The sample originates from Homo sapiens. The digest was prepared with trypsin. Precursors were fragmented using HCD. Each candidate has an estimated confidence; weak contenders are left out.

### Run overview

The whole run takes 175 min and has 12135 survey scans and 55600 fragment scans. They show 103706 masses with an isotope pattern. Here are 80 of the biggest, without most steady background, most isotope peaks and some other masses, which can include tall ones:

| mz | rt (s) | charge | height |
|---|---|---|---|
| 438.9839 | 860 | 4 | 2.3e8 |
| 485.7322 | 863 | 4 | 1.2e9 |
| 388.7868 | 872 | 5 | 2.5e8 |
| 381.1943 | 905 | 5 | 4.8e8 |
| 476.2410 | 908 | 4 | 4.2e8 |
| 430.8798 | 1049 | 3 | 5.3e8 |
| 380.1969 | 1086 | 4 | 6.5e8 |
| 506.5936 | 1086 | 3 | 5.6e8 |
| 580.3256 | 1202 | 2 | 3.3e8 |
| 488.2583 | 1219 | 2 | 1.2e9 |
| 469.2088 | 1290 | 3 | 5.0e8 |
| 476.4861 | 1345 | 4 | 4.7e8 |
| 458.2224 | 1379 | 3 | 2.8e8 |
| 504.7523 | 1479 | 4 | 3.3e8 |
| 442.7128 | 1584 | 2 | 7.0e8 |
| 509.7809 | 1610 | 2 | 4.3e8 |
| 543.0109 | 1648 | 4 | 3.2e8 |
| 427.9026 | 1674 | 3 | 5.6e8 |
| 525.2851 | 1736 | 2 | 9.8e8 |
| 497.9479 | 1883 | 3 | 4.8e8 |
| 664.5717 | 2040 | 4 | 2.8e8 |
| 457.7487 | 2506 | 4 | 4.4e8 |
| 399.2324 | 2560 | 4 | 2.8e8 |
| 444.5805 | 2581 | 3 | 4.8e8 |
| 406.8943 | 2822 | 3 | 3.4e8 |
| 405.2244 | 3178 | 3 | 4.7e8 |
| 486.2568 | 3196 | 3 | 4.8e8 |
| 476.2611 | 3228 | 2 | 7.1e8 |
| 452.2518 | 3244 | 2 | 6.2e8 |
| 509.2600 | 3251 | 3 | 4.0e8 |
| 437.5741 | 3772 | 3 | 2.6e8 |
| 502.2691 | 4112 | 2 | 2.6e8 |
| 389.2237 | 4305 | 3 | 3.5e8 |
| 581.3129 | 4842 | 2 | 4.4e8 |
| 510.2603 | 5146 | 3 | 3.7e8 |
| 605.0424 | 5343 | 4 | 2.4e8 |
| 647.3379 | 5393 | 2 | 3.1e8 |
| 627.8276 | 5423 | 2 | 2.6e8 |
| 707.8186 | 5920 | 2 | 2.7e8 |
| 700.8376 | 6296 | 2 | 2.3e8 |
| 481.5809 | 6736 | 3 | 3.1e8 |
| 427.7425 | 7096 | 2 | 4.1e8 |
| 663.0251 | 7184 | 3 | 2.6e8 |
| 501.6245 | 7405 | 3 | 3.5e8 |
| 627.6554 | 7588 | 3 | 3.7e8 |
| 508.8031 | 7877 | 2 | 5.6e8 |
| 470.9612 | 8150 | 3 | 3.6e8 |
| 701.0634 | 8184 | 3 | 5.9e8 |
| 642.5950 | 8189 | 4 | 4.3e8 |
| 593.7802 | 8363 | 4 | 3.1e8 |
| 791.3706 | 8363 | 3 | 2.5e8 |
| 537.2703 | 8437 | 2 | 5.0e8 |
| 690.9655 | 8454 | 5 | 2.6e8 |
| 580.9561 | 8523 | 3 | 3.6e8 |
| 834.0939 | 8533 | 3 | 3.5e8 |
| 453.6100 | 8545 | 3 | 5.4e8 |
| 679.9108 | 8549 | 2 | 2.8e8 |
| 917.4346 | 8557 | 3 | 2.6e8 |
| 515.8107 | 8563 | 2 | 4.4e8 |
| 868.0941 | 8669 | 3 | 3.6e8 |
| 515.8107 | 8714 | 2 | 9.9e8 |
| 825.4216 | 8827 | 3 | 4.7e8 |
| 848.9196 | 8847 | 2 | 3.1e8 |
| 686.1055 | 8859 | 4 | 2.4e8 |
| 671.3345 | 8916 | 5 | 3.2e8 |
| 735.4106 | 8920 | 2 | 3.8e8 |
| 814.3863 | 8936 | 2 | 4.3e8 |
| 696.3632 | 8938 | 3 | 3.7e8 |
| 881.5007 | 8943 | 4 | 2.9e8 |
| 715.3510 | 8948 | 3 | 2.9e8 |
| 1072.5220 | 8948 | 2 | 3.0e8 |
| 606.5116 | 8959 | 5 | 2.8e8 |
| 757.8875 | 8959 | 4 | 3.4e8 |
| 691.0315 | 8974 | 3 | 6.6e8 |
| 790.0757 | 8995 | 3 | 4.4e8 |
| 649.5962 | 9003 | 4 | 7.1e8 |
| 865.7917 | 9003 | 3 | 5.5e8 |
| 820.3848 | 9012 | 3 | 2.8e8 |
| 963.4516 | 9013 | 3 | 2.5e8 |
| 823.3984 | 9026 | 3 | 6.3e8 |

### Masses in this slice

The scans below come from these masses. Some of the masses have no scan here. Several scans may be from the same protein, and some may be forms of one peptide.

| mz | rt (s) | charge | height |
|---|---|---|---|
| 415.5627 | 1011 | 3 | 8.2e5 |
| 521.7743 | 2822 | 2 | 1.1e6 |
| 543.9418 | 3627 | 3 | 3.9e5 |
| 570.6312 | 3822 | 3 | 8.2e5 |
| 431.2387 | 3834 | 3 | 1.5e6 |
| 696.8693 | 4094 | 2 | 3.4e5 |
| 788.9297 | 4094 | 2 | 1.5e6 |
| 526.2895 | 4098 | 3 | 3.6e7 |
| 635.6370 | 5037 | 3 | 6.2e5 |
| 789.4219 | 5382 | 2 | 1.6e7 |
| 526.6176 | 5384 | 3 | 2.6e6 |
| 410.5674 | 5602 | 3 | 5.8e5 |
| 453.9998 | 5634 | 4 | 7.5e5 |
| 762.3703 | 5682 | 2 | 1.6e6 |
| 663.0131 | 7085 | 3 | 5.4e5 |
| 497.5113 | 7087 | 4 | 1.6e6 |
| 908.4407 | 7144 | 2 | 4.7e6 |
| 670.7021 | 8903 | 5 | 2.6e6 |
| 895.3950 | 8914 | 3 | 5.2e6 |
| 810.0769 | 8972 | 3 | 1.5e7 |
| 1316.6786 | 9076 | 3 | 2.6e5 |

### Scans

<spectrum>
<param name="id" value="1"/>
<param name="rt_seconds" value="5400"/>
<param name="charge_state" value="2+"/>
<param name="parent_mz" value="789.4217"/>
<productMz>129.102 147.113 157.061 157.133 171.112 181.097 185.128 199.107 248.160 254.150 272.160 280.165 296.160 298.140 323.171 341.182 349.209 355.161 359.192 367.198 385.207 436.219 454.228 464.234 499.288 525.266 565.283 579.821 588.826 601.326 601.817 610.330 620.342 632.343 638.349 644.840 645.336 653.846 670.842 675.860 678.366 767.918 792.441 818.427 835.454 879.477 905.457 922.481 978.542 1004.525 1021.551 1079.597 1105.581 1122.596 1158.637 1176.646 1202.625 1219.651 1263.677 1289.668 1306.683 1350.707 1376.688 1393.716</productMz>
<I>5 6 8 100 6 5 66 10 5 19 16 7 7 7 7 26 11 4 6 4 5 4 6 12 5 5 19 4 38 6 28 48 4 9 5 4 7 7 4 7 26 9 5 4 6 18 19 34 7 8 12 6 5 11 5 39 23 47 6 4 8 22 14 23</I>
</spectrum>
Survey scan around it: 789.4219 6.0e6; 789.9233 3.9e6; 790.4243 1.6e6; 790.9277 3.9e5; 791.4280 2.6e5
Top hit: AISSPTVSR[Deamidated]LTDTTK
Chance of being right: 0.90
Interpreted peaks: 147.113 y1, 248.160 y2, 349.209 y3, 464.234 y4, 565.283 y5, 678.366 y6, 835.454 y7, 922.481 y8, 1021.551 y9, 1122.596 y10, 1219.651 y11, 610.330 y11^2+, 1306.683 y12, 653.846 y12^2+, 1393.716 y13, 185.128 b2, 272.160 b3, 359.192 b4, 129.102 y1-18, 818.427 y7-17, 905.457 y8-17, 1004.525 y9-17, 1105.581 y10-17, 1202.625 y11-17, 601.326 y11-18^2+, 601.817 y11-17^2+, 1289.668 y12-17, 644.840 y12-18^2+, 645.336 y12-17^2+, 1376.688 y13-17, 254.150 b3-18, 341.182 b4-18, 638.349 b7-18, 157.133 a2, 171.112 int PT-28, 181.097 int PT-18, 199.107 int PT, 385.207 int ISSP

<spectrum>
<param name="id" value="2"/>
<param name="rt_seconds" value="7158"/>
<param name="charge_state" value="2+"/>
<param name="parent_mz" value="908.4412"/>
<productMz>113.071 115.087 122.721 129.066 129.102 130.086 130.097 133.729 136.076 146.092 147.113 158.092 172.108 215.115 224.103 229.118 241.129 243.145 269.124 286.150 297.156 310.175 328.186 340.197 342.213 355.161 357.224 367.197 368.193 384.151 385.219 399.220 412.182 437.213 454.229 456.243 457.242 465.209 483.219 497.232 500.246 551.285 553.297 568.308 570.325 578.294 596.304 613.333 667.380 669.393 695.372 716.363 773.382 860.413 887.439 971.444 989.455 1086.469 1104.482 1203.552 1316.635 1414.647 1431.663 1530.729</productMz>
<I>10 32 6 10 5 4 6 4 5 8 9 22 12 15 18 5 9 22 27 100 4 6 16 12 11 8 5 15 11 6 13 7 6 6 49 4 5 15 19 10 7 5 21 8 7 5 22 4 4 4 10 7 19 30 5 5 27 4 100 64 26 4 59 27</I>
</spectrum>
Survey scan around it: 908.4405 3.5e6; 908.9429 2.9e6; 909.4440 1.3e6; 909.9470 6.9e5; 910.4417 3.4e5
Top hit: AGR[Deamidated]VDLVDESGYVSGYK
Chance of being right: 0.90
Interpreted peaks: 147.113 y1, 310.175 y2, 367.197 y3, 454.229 y4, 553.297 y5, 716.363 y6, 773.382 y7, 860.413 y8, 989.455 y9, 1104.482 y10, 1203.552 y11, 1316.635 y12, 1431.663 y13, 1530.729 y14, 129.066 b2, 286.150 b3, 385.219 b4, 500.246 b5, 613.333 b6, 129.102 y1-18, 130.086 y1-17, 971.444 y9-18, 1086.469 y10-18, 1414.647 y13-17, 269.124 b3-17, 368.193 b4-17, 483.219 b5-17, 596.304 b6-17, 695.372 b7-17, 357.224 a4, 215.115 int GR[Deamidated], 229.118 int DL, 328.186 int VDL, 136.076 immonium Y

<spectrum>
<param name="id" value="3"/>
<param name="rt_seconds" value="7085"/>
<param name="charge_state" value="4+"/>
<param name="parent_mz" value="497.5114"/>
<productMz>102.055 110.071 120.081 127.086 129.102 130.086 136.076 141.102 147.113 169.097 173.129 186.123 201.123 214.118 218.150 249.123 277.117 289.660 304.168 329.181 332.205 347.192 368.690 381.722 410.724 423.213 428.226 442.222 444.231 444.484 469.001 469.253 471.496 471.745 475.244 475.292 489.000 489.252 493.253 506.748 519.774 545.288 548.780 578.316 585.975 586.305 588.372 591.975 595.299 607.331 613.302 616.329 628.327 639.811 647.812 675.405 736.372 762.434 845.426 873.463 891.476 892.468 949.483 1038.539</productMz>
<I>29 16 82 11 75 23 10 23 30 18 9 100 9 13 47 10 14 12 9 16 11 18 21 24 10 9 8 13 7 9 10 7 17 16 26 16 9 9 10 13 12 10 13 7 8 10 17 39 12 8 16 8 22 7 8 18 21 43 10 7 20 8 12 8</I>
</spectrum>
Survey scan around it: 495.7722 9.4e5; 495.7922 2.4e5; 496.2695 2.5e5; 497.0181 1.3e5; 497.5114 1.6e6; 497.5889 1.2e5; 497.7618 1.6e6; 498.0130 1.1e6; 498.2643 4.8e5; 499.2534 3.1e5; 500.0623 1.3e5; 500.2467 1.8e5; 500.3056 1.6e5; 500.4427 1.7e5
Top hit: NVHRAIEEFESSLKEAK
Chance of being right: 0.99
Interpreted peaks: 147.113 y1, 218.150 y2, 347.192 y3, 588.372 y5, 675.405 y6, 762.434 y7, 381.722 y7^2+, 891.476 y8, 1038.539 y9, 519.774 y9^2+, 591.975 y15^3+, 444.231 y15^4+, 469.001 y16^4+, 214.118 b2, 578.316 b5, 289.660 b5^2+, 410.724 b7^2+, 949.483 b8, 475.244 b8^2+, 548.780 b9^2+, 613.302 b10^2+, 129.102 y1-18, 130.086 y1-17, 201.123 y2-17, 329.181 y3-18, 873.463 y8-18, 639.811 y11-18^2+, 647.812 b11-18^2+, 186.123 a2, 493.253 p-17^4+, 249.123 int EF-28, 277.117 int EF, 102.055 immonium E, 110.071 immonium H, 120.081 immonium F, 444.484 y15^4+ isotope, 469.253 y16^4+ isotope

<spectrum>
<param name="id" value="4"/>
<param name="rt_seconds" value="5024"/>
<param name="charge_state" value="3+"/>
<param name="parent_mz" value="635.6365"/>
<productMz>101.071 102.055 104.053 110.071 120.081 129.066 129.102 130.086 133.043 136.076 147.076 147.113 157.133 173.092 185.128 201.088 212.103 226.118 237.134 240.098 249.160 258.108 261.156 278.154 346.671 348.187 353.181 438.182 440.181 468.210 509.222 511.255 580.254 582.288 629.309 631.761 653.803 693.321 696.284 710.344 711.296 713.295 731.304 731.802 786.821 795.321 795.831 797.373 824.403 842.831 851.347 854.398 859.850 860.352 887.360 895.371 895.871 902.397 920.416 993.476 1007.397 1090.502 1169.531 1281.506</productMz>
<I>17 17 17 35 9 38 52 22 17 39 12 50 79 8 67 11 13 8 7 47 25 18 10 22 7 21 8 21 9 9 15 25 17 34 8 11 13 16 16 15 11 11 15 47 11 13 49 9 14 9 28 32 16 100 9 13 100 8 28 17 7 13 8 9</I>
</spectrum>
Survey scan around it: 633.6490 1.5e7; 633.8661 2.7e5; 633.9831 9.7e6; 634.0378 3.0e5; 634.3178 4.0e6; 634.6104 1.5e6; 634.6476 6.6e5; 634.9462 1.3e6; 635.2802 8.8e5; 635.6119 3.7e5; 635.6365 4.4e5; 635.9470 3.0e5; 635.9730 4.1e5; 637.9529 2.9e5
Top hit: EQLDIHDSLGSQAYSNK
Chance of being right: 0.99
Interpreted peaks: 147.113 y1, 261.156 y2, 348.187 y3, 511.255 y4, 582.288 y5, 710.344 y6, 797.373 y7, 854.398 y8, 1169.531 y11, 653.803 y12^2+, 824.403 y15^2+, 258.108 b2, 129.102 y1-18, 130.086 y1-17, 693.321 y6-17, 346.671 y6-18^2+, 240.098 b2-18, 353.181 b3-18, 468.210 b4-18, 920.416 b8-18, 1090.502 b10-18, 102.055 a1, 101.071 immonium Q, 110.071 immonium H, 136.076 immonium Y

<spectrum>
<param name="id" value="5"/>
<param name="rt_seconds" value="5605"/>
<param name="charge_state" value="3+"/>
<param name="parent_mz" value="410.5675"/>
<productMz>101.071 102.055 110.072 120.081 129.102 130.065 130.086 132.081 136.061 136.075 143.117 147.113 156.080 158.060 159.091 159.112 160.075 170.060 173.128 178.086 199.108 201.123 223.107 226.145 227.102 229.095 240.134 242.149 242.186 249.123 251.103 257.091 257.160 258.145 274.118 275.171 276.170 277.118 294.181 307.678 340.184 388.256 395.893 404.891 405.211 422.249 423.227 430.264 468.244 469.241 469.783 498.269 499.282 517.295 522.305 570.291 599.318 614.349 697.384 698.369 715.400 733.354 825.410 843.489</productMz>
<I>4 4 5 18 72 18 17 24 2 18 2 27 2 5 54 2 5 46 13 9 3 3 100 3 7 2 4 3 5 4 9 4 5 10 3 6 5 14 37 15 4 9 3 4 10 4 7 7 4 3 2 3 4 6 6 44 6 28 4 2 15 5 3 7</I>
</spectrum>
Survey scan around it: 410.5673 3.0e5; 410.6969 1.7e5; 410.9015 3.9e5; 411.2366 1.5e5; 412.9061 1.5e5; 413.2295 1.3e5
Top hit: WSLKTPEIQK
Chance of being right: 0.99
Interpreted peaks: 147.113 y1, 275.171 y2, 388.256 y3, 517.295 y4, 614.349 y5, 307.678 y5^2+, 715.400 y6, 843.489 y7, 422.249 y7^2+, 522.305 y9^2+, 274.118 b2, 129.102 y1-18, 130.086 y1-17, 257.160 y2-18, 258.145 y2-17, 499.282 y4-18, 697.384 y6-18, 698.369 y6-17, 469.783 y8-18^2+, 498.269 b4-17, 599.318 b5-17, 825.410 b7-17, 404.891 p-17^3+, 340.184 int PEI, 430.264 int SLKT, 468.244 int PEIQ, 101.071 immonium Q, 102.055 immonium E, 159.091 immonium W

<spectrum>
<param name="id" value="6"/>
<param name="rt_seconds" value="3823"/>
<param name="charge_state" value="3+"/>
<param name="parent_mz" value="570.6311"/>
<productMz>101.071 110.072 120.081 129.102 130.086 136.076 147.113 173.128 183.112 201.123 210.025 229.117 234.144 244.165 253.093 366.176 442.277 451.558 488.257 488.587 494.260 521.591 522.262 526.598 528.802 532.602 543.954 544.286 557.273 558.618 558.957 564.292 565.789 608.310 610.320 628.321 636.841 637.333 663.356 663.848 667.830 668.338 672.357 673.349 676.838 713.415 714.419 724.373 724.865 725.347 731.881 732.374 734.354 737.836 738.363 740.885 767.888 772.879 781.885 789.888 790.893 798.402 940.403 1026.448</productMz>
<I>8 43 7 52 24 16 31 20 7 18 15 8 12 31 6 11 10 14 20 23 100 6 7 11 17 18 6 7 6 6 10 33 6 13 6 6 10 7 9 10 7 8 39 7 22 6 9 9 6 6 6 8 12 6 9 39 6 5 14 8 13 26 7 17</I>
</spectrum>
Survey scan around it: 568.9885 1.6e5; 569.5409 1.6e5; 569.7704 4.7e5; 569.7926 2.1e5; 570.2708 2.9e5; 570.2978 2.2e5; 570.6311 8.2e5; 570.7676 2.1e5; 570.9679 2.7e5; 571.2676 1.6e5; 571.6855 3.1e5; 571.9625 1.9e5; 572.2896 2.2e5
Top hit: LDHATDRFRSLYSK via the M+1 peak
Chance of being right: 0.99
Interpreted peaks: 147.113 y1, 234.144 y2, 528.802 y8^2+, 636.841 y10^2+, 672.357 y11^2+, 740.885 y12^2+, 494.260 y12^3+, 798.402 y13^2+, 532.602 y13^3+, 229.117 b2, 366.176 b3, 738.363 b12^2+, 781.885 b13^2+, 129.102 y1-18, 130.086 y1-17, 628.321 y10-17^2+, 663.356 y11-18^2+, 663.848 y11-17^2+, 731.881 y12-18^2+, 732.374 y12-17^2+, 789.888 y13-17^2+, 772.879 b13-18^2+, 201.123 a2, 564.292 p-18^3+, 253.093 int DH, 110.072 immonium H, 120.081 immonium F, 136.076 immonium Y

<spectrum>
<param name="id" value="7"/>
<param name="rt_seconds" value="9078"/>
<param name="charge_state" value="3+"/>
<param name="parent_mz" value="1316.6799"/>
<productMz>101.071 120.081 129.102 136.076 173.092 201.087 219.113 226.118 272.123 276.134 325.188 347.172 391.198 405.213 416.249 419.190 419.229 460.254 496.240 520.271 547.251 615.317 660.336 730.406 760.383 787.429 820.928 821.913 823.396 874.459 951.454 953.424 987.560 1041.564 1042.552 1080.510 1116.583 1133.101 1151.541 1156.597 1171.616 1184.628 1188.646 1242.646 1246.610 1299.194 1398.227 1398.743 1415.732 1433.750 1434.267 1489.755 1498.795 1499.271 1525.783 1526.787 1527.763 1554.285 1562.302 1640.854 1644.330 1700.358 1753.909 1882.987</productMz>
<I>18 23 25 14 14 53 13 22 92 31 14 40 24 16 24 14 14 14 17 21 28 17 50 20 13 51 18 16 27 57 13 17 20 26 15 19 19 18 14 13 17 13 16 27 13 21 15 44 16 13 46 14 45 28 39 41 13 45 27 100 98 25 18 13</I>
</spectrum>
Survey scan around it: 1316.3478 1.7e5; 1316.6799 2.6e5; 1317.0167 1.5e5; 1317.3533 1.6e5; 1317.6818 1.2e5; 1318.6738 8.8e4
Top hit: AEAFQLYQEAAQLDMLLEKLPQVAEEISGPLTSANK via the M+2 peak
Chance of being right: 0.85
Competing matches: AEAFQLYQEAAQ[Deamidated]LDMLLEKLPQVAEEISGPLTSANK via the M+1 peak (confidence 0.10)
The extra dalton could be deamidation or an isotope peak.
Interpreted peaks (best match): 419.229 y4, 520.271 y5, 730.406 y7, 787.429 y8, 874.459 y9, 987.560 y10, 1116.583 y11, 1415.732 y14, 1640.854 y16, 820.928 y16^2+, 1753.909 y17, 1184.628 y22^2+, 1398.227 y26^2+, 1433.750 y27^2+, 1562.302 y29^2+, 1700.358 y31^2+, 201.087 b2, 272.123 b3, 419.190 b4, 547.251 b5, 660.336 b6, 823.396 b7, 951.454 b8, 1080.510 b9, 1151.541 b10, 129.102 y1-18, 1525.783 y15-18, 1526.787 y15-17, 1489.755 y28-17^2+, 1527.763 b27-18^2+, 173.092 a2, 391.198 a4, 219.113 int AF, 226.118 int PQ, 276.134 int FQ, 325.188 int PQV, 347.172 int AFQ, 405.213 int QLY, 460.254 int AFQL, 101.071 immonium Q, 120.081 immonium F, 136.076 immonium Y

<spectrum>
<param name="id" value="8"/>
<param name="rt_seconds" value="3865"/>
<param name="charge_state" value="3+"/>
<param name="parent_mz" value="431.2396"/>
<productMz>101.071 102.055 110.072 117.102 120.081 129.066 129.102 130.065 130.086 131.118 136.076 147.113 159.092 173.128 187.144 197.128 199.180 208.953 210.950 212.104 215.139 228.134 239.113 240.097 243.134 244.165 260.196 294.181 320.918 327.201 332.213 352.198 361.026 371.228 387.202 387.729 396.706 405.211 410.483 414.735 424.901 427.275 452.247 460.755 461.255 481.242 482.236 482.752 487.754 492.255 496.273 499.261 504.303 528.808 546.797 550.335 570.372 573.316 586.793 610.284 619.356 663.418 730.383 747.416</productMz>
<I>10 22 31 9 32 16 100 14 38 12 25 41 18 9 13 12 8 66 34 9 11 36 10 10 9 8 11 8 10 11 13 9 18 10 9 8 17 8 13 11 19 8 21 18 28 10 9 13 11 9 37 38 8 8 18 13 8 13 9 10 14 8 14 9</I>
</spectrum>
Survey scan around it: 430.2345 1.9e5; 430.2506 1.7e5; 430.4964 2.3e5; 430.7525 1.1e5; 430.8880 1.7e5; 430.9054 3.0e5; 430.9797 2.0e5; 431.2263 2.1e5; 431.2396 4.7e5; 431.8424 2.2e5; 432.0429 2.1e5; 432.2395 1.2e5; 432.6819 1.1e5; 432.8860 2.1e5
Top hit: QQIEELKQFK via the M+1 peak
Chance of being right: 0.99
Interpreted peaks: 147.113 y1, 294.181 y2, 550.335 y4, 663.418 y5, 332.213 y5^2+, 461.255 y7^2+, 129.102 y1-18, 130.086 y1-17, 405.211 y3-17, 387.729 y6-18^2+, 452.247 y7-18^2+, 573.316 y9-17^2+, 239.113 b2-18, 240.097 b2-17, 352.198 b3-18, 481.242 b4-18, 610.284 b5-18, 101.071 a1, 424.901 p-18^3+, 371.228 int ELK, 102.055 immonium E, 120.081 immonium F

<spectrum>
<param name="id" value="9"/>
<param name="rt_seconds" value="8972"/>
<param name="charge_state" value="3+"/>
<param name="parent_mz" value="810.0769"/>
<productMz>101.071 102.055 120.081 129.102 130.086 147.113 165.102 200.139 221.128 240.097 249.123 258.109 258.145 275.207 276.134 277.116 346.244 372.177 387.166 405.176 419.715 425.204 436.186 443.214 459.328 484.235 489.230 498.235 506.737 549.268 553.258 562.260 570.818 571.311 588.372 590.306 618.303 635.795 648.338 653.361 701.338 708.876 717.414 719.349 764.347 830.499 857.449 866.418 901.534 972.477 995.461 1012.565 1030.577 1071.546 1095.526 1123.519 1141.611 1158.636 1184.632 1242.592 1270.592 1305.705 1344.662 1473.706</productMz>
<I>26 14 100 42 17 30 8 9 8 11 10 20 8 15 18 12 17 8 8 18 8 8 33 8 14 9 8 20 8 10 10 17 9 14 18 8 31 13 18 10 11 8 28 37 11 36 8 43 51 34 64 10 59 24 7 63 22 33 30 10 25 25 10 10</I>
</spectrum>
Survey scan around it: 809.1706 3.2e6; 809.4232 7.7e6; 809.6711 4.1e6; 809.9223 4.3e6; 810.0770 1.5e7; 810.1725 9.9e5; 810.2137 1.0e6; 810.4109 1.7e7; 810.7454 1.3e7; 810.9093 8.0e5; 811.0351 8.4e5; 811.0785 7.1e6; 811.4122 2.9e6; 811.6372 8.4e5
Top hit: SC[Carbamidomethyl]RTITFEQFQEALEELAKK
Chance of being right: 0.99
Interpreted peaks: 147.113 y1, 275.207 y2, 346.244 y3, 459.328 y4, 588.372 y5, 717.414 y6, 830.499 y7, 901.534 y8, 1030.577 y9, 1158.636 y10, 1305.705 y11, 653.361 y11^2+, 618.303 b5, 719.349 b6, 866.418 b7, 995.461 b8, 498.235 b8^2+, 1123.519 b9, 562.260 b9^2+, 1270.592 b10, 635.795 b10^2+, 764.347 b12^2+, 129.102 y1-18, 130.086 y1-17, 1012.565 y9-18, 1141.611 y10-17, 570.818 y10-18^2+, 571.311 y10-17^2+, 708.876 y12-17^2+, 701.338 b6-18, 425.204 b7-17^2+, 489.230 b8-18^2+, 553.258 b9-18^2+, 590.306 a5, 1095.526 a9, 1242.592 a10, 200.139 int AK, 221.128 int TF-28, 240.097 int EQ-18, 249.123 int TF, 258.109 int EQ, 276.134 int QF, 277.116 int FE, 372.177 int LEE, 387.166 int FEQ-18, 405.176 int FEQ, 443.214 int EALE, 101.071 immonium Q, 102.055 immonium E, 120.081 immonium F

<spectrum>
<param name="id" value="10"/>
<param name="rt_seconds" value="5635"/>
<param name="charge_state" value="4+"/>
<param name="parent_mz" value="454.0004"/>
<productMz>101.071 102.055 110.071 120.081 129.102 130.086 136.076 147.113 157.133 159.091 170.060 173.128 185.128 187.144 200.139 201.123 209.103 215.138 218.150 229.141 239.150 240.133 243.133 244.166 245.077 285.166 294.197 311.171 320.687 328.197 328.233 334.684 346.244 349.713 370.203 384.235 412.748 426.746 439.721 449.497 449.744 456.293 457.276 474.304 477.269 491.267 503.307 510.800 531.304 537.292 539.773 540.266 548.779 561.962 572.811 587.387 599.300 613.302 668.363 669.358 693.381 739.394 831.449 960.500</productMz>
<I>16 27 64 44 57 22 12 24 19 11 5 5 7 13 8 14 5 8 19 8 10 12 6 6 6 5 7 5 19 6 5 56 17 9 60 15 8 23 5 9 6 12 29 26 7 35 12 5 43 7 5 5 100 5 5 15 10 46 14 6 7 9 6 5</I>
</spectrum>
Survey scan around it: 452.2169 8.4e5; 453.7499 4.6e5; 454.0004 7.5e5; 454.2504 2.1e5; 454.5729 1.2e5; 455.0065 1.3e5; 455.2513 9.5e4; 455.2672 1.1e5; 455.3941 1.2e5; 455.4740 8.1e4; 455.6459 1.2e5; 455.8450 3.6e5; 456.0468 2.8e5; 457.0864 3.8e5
Top hit: RQVFHALEDELQKAK via the M+1 peak
Chance of being right: 0.99
Interpreted peaks: 147.113 y1, 218.150 y2, 346.244 y3, 474.304 y4, 587.387 y5, 294.197 y5^2+, 831.449 y7, 960.500 y8, 537.292 y9^2+, 572.811 y10^2+, 285.166 b2, 384.235 b3, 531.304 b4, 668.363 b5, 334.684 b5^2+, 739.394 b6, 370.203 b6^2+, 426.746 b7^2+, 491.267 b8^2+, 548.779 b9^2+, 613.302 b10^2+, 129.102 y1-18, 130.086 y1-17, 200.139 y2-18, 201.123 y2-17, 328.233 y3-18, 456.293 y4-18, 457.276 y4-17, 229.141 y4-17^2+, 349.713 y6-18^2+, 539.773 b9-18^2+, 540.266 b9-17^2+, 503.307 a4, 449.497 p-17^4+, 157.133 int AL-28, 185.128 int AL, 209.103 int HA, 215.138 int LE-28, 243.133 int LE, 245.077 int ED, 328.197 int QKA, 101.071 immonium Q, 102.055 immonium E, 110.071 immonium H, 120.081 immonium F, 449.744 p-17^4+ isotope

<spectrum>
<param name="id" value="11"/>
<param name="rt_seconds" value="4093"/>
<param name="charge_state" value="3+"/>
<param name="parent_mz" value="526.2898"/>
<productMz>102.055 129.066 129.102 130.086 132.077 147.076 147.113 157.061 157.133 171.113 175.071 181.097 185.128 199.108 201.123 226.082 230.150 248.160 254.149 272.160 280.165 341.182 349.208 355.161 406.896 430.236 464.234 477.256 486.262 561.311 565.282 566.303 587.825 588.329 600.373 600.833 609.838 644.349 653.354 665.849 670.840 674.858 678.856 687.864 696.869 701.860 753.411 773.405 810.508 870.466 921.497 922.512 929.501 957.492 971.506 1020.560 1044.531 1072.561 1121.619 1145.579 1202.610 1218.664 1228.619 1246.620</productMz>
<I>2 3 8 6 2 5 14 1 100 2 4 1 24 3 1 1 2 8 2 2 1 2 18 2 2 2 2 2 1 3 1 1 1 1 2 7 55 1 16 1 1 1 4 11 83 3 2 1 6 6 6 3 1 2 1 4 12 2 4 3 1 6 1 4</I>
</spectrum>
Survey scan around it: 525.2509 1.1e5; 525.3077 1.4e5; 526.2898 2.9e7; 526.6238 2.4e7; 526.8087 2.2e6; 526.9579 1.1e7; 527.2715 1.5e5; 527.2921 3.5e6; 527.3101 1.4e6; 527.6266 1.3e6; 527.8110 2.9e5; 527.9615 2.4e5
Relative to scan 1, this peptide measures about 0.98 Da lighter. Recurring here: scan 1's b2, b3, y1, y2, y3, y4 and y5. Shifted by that mass, divided by the ion's charge: that scan's y8 to 921.497, y9 to 1020.560, y10 to 1121.619, y11 to 1218.664, y11^2+ to 609.838.
Top hit: AISSPTVSRLTDTTK
Chance of being right: 0.99
Interpreted peaks: 147.113 y1, 248.160 y2, 349.208 y3, 464.234 y4, 565.282 y5, 921.497 y8, 1020.560 y9, 1121.619 y10, 561.311 y10^2+, 1218.664 y11, 609.838 y11^2+, 653.354 y12^2+, 696.869 y13^2+, 753.411 y14^2+, 185.128 b2, 272.160 b3, 129.102 y1-18, 130.086 y1-17, 230.150 y2-18, 600.833 y11-18^2+, 644.349 y12-18^2+, 687.864 y13-18^2+, 254.149 b3-18, 341.182 b4-18, 157.133 a2, 147.076 int SS-28, 157.061 int SS-18, 171.113 int PT-28, 175.071 int SS, 181.097 int PT-18, 199.108 int PT, 201.123 int IS

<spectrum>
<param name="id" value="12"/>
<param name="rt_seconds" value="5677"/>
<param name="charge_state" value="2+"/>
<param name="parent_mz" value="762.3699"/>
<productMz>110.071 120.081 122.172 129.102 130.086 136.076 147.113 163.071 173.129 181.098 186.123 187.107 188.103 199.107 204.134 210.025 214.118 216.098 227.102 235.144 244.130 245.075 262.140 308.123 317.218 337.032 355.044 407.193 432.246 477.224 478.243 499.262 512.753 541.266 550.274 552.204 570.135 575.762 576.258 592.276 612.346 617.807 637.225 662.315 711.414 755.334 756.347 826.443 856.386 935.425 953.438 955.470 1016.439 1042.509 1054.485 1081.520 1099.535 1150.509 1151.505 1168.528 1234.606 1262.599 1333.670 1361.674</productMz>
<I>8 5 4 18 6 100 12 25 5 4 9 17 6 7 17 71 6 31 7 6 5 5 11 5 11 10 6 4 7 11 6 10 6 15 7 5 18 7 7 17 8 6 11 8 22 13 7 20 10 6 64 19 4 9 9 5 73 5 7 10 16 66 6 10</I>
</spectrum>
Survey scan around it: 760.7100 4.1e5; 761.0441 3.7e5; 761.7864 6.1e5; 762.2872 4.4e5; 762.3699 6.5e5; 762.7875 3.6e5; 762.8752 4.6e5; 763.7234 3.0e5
Top hit: AGRVDLVDESGYVSG
Chance of being right: 0.99
Interpreted peaks: 163.071 y2, 262.140 y3, 499.262 b5, 612.346 b6, 711.414 b7, 826.443 b8, 478.243 b9^2+, 1042.509 b10, 1099.535 b11, 550.274 b11^2+, 1262.599 b12, 1361.674 b13, 244.130 y3-18, 407.193 y4-18, 512.753 b10-18^2+, 1081.520 b11-18, 541.266 b11-18^2+, 1234.606 a12, 1333.670 a13, 187.107 int VS, 245.075 int DE, 308.123 int SGY, 136.076 immonium Y

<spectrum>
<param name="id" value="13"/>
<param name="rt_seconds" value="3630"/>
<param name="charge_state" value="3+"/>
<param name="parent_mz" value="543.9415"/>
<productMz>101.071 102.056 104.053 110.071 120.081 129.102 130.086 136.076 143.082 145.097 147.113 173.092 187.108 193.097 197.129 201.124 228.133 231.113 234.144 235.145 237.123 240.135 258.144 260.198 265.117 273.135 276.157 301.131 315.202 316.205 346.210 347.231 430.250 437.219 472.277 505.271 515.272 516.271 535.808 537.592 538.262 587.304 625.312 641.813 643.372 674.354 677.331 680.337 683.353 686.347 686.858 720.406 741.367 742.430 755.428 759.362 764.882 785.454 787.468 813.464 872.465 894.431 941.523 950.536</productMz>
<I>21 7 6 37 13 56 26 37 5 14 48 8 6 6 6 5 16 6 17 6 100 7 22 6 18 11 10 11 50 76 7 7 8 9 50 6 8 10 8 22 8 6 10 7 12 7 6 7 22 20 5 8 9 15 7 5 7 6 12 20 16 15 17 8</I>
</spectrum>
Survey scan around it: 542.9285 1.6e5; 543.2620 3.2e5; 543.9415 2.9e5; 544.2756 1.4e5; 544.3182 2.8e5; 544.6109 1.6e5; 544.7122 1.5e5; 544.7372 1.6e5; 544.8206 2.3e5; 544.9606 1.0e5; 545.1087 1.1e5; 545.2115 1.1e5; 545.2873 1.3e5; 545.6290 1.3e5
Top hit: TYVQEHSVVDPVEK
Chance of being right: 0.99
Interpreted peaks: 147.113 y1, 276.157 y2, 472.277 y4, 587.304 y5, 785.454 y7, 872.465 y8, 505.271 y9^2+, 683.353 y12^2+, 764.882 y13^2+, 265.117 b2, 129.102 y1-18, 130.086 y1-17, 258.144 y2-18, 625.312 y11-17^2+, 674.354 y12-18^2+, 237.123 a2, 538.262 p-17^3+, 187.108 int SV, 197.129 int PV, 228.133 int VQ, 101.071 immonium Q, 102.056 immonium E, 110.071 immonium H, 136.076 immonium Y
Probable co-eluting peptide: RMLELVAQK [z=2] - 346.210 y3, 742.430 b6, 813.464 b7, 941.523 b8

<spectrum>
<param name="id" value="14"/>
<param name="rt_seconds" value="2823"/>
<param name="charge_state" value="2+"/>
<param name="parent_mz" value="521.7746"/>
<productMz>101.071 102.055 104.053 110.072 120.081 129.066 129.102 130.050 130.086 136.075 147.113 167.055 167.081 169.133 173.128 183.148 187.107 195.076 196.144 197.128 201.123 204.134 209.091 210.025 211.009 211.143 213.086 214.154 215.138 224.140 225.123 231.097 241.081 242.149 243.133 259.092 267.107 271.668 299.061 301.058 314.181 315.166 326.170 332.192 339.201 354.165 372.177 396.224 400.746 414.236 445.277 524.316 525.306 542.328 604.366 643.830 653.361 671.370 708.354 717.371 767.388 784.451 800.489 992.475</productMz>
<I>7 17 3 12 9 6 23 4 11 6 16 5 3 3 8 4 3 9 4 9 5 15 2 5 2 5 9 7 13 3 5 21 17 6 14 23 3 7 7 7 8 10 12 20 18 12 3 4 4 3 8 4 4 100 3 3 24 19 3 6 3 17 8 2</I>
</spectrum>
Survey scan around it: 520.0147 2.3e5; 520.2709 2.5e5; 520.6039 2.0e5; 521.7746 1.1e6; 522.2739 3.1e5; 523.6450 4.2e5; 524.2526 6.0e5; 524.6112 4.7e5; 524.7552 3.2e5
Top hit: EEIEPLQGK
Chance of being right: 0.99
Interpreted peaks: 147.113 y1, 204.134 y2, 332.192 y3, 445.277 y4, 542.328 y5, 271.668 y5^2+, 671.370 y6, 784.451 y7, 259.092 b2, 372.177 b3, 129.102 y1-18, 130.086 y1-17, 187.107 y2-17, 314.181 y3-18, 315.166 y3-17, 525.306 y5-17, 653.361 y6-18, 241.081 b2-18, 354.165 b3-18, 102.055 a1, 231.097 a2, 183.148 int PL-28, 211.143 int PL, 214.154 int LQ-28, 215.138 int EI-28, 225.123 int EI-18, 242.149 int LQ, 243.133 int EI, 339.201 int PLQ, 396.224 int PLQG, 101.071 immonium Q

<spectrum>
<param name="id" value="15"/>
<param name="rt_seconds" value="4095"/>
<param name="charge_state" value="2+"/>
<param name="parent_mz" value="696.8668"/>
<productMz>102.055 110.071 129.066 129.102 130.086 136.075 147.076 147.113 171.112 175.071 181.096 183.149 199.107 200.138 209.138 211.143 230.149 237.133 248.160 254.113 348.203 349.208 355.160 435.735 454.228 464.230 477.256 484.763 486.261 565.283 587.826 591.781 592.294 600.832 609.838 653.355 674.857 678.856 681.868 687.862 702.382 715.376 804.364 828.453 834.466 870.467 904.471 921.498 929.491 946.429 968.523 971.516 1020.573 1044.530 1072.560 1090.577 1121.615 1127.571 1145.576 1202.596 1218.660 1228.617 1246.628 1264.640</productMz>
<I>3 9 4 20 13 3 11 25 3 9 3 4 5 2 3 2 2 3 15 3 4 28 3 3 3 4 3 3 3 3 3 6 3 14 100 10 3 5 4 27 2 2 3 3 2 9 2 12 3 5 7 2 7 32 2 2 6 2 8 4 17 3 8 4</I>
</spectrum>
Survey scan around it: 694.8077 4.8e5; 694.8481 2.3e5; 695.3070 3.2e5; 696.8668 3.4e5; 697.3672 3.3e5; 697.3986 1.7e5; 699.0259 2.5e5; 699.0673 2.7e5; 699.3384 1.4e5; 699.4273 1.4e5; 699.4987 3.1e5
Against scan 11, this peptide measures about 184.13 Da lighter. The peaks in common include scan 11's y4, y5, y8, y9, y10, y11, y11^2+ and y12^2+.
Top hit: SSPTVSRLTDTTK
Chance of being right: 0.99
Interpreted peaks: 147.113 y1, 248.160 y2, 349.208 y3, 464.230 y4, 565.283 y5, 834.466 y7, 921.498 y8, 1020.573 y9, 1121.615 y10, 1218.660 y11, 609.838 y11^2+, 653.355 y12^2+, 175.071 b2, 715.376 b7, 828.453 b8, 1044.530 b10, 1145.576 b11, 1246.628 b12, 129.102 y1-18, 130.086 y1-17, 230.149 y2-18, 904.471 y8-17, 600.832 y11-18^2+, 254.113 b3-18, 355.160 b4-18, 454.228 b5-18, 1127.571 b11-18, 1228.617 b12-18, 147.076 a2, 687.862 p-18^2+, 171.112 int PT-28, 181.096 int PT-18, 199.107 int PT

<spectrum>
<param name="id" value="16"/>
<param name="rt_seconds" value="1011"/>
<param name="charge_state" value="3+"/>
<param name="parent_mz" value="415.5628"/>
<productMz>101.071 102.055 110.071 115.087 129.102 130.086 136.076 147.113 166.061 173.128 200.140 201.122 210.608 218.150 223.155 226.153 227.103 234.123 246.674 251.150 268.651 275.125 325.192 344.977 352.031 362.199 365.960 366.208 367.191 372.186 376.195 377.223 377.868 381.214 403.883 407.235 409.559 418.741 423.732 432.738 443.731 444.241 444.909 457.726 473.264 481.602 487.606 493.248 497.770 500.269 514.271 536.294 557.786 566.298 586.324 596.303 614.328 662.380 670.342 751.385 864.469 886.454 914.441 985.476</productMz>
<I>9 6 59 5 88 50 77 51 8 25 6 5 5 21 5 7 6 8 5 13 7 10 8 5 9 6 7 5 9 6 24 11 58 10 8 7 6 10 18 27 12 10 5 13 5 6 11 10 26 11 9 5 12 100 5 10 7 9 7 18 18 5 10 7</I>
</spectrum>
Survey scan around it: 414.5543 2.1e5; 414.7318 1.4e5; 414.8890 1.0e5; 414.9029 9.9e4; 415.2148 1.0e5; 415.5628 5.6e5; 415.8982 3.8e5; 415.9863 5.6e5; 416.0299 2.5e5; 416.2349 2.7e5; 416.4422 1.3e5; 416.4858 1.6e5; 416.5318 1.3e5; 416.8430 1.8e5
Top hit: LHRLESQYAK
Chance of being right: 0.98
Interpreted peaks: 147.113 y1, 218.150 y2, 381.214 y3, 596.303 y5, 497.770 y8^2+, 566.298 y9^2+, 377.868 y9^3+, 251.150 b2, 325.192 b5^2+, 864.469 b7, 432.738 b7^2+, 514.271 b8^2+, 129.102 y1-18, 130.086 y1-17, 200.140 y2-18, 201.122 y2-17, 557.786 y9-17^2+, 423.732 b7-18^2+, 223.155 a2, 409.559 p-18^3+, 536.294 int HRLE, 101.071 immonium Q, 102.055 immonium E, 110.071 immonium H, 136.076 immonium Y

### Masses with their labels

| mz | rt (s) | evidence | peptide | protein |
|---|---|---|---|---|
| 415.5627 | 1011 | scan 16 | LHRLESQYAK | DST |
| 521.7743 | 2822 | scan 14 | EEIEPLQGK | DST |
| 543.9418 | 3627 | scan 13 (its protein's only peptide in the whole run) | TYVQEHSVVDPVEK | PRELID3B (rests on one peptide) |
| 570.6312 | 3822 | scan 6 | LDHATDRFRSLYSK via the M+1 peak | DST |
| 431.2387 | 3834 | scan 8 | QQIEELKQFK via the M+1 peak | DST |
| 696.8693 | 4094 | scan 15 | SSPTVSRLTDTTK | TPPP |
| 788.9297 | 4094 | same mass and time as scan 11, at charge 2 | AISSPTVSRLTDTTK | TPPP |
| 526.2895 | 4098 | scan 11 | AISSPTVSRLTDTTK | TPPP |
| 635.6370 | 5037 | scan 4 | EQLDIHDSLGSQAYSNK | DST |
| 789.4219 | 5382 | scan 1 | AISSPTVSR[Deamidated]LTDTTK | TPPP |
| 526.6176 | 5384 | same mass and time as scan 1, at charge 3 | AISSPTVSR[Deamidated]LTDTTK | TPPP |
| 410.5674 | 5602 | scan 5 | WSLKTPEIQK | DST |
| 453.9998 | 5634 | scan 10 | RQVFHALEDELQKAK via the M+1 peak | DST |
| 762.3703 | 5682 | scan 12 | AGRVDLVDESGYVSG | TPPP |
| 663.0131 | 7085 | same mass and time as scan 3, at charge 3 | NVHRAIEEFESSLKEAK | DST |
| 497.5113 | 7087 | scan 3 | NVHRAIEEFESSLKEAK | DST |
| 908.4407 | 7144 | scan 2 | AGR[Deamidated]VDLVDESGYVSGYK | TPPP |
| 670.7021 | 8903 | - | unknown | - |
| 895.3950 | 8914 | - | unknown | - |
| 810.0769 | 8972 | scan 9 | SC[Carbamidomethyl]RTITFEQFQEALEELAKK | TPPP |
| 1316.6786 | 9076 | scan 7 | AEAFQLYQEAAQLDMLLEKLPQVAEEISGPLTSANK via the M+2 peak | FLOT1 |

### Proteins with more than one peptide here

- Scans 1, 2, 9, 11, 12 and 15: 5 peptides of Tubulin polymerization-promoting protein (TPPP, O94811). These scans cover residues 107-126, 157-171 and 190-206 of its 219 residues.
- Scans 3, 4, 5, 6, 8, 10, 14 and 16: 8 peptides of Dystonin (DST, Q03001). These scans cover residues 643-659, 677-686, 1226-1240, 4018-4031, 4421-4430, 5083-5099, 5330-5338 and 6305-6314 of its 7570 residues.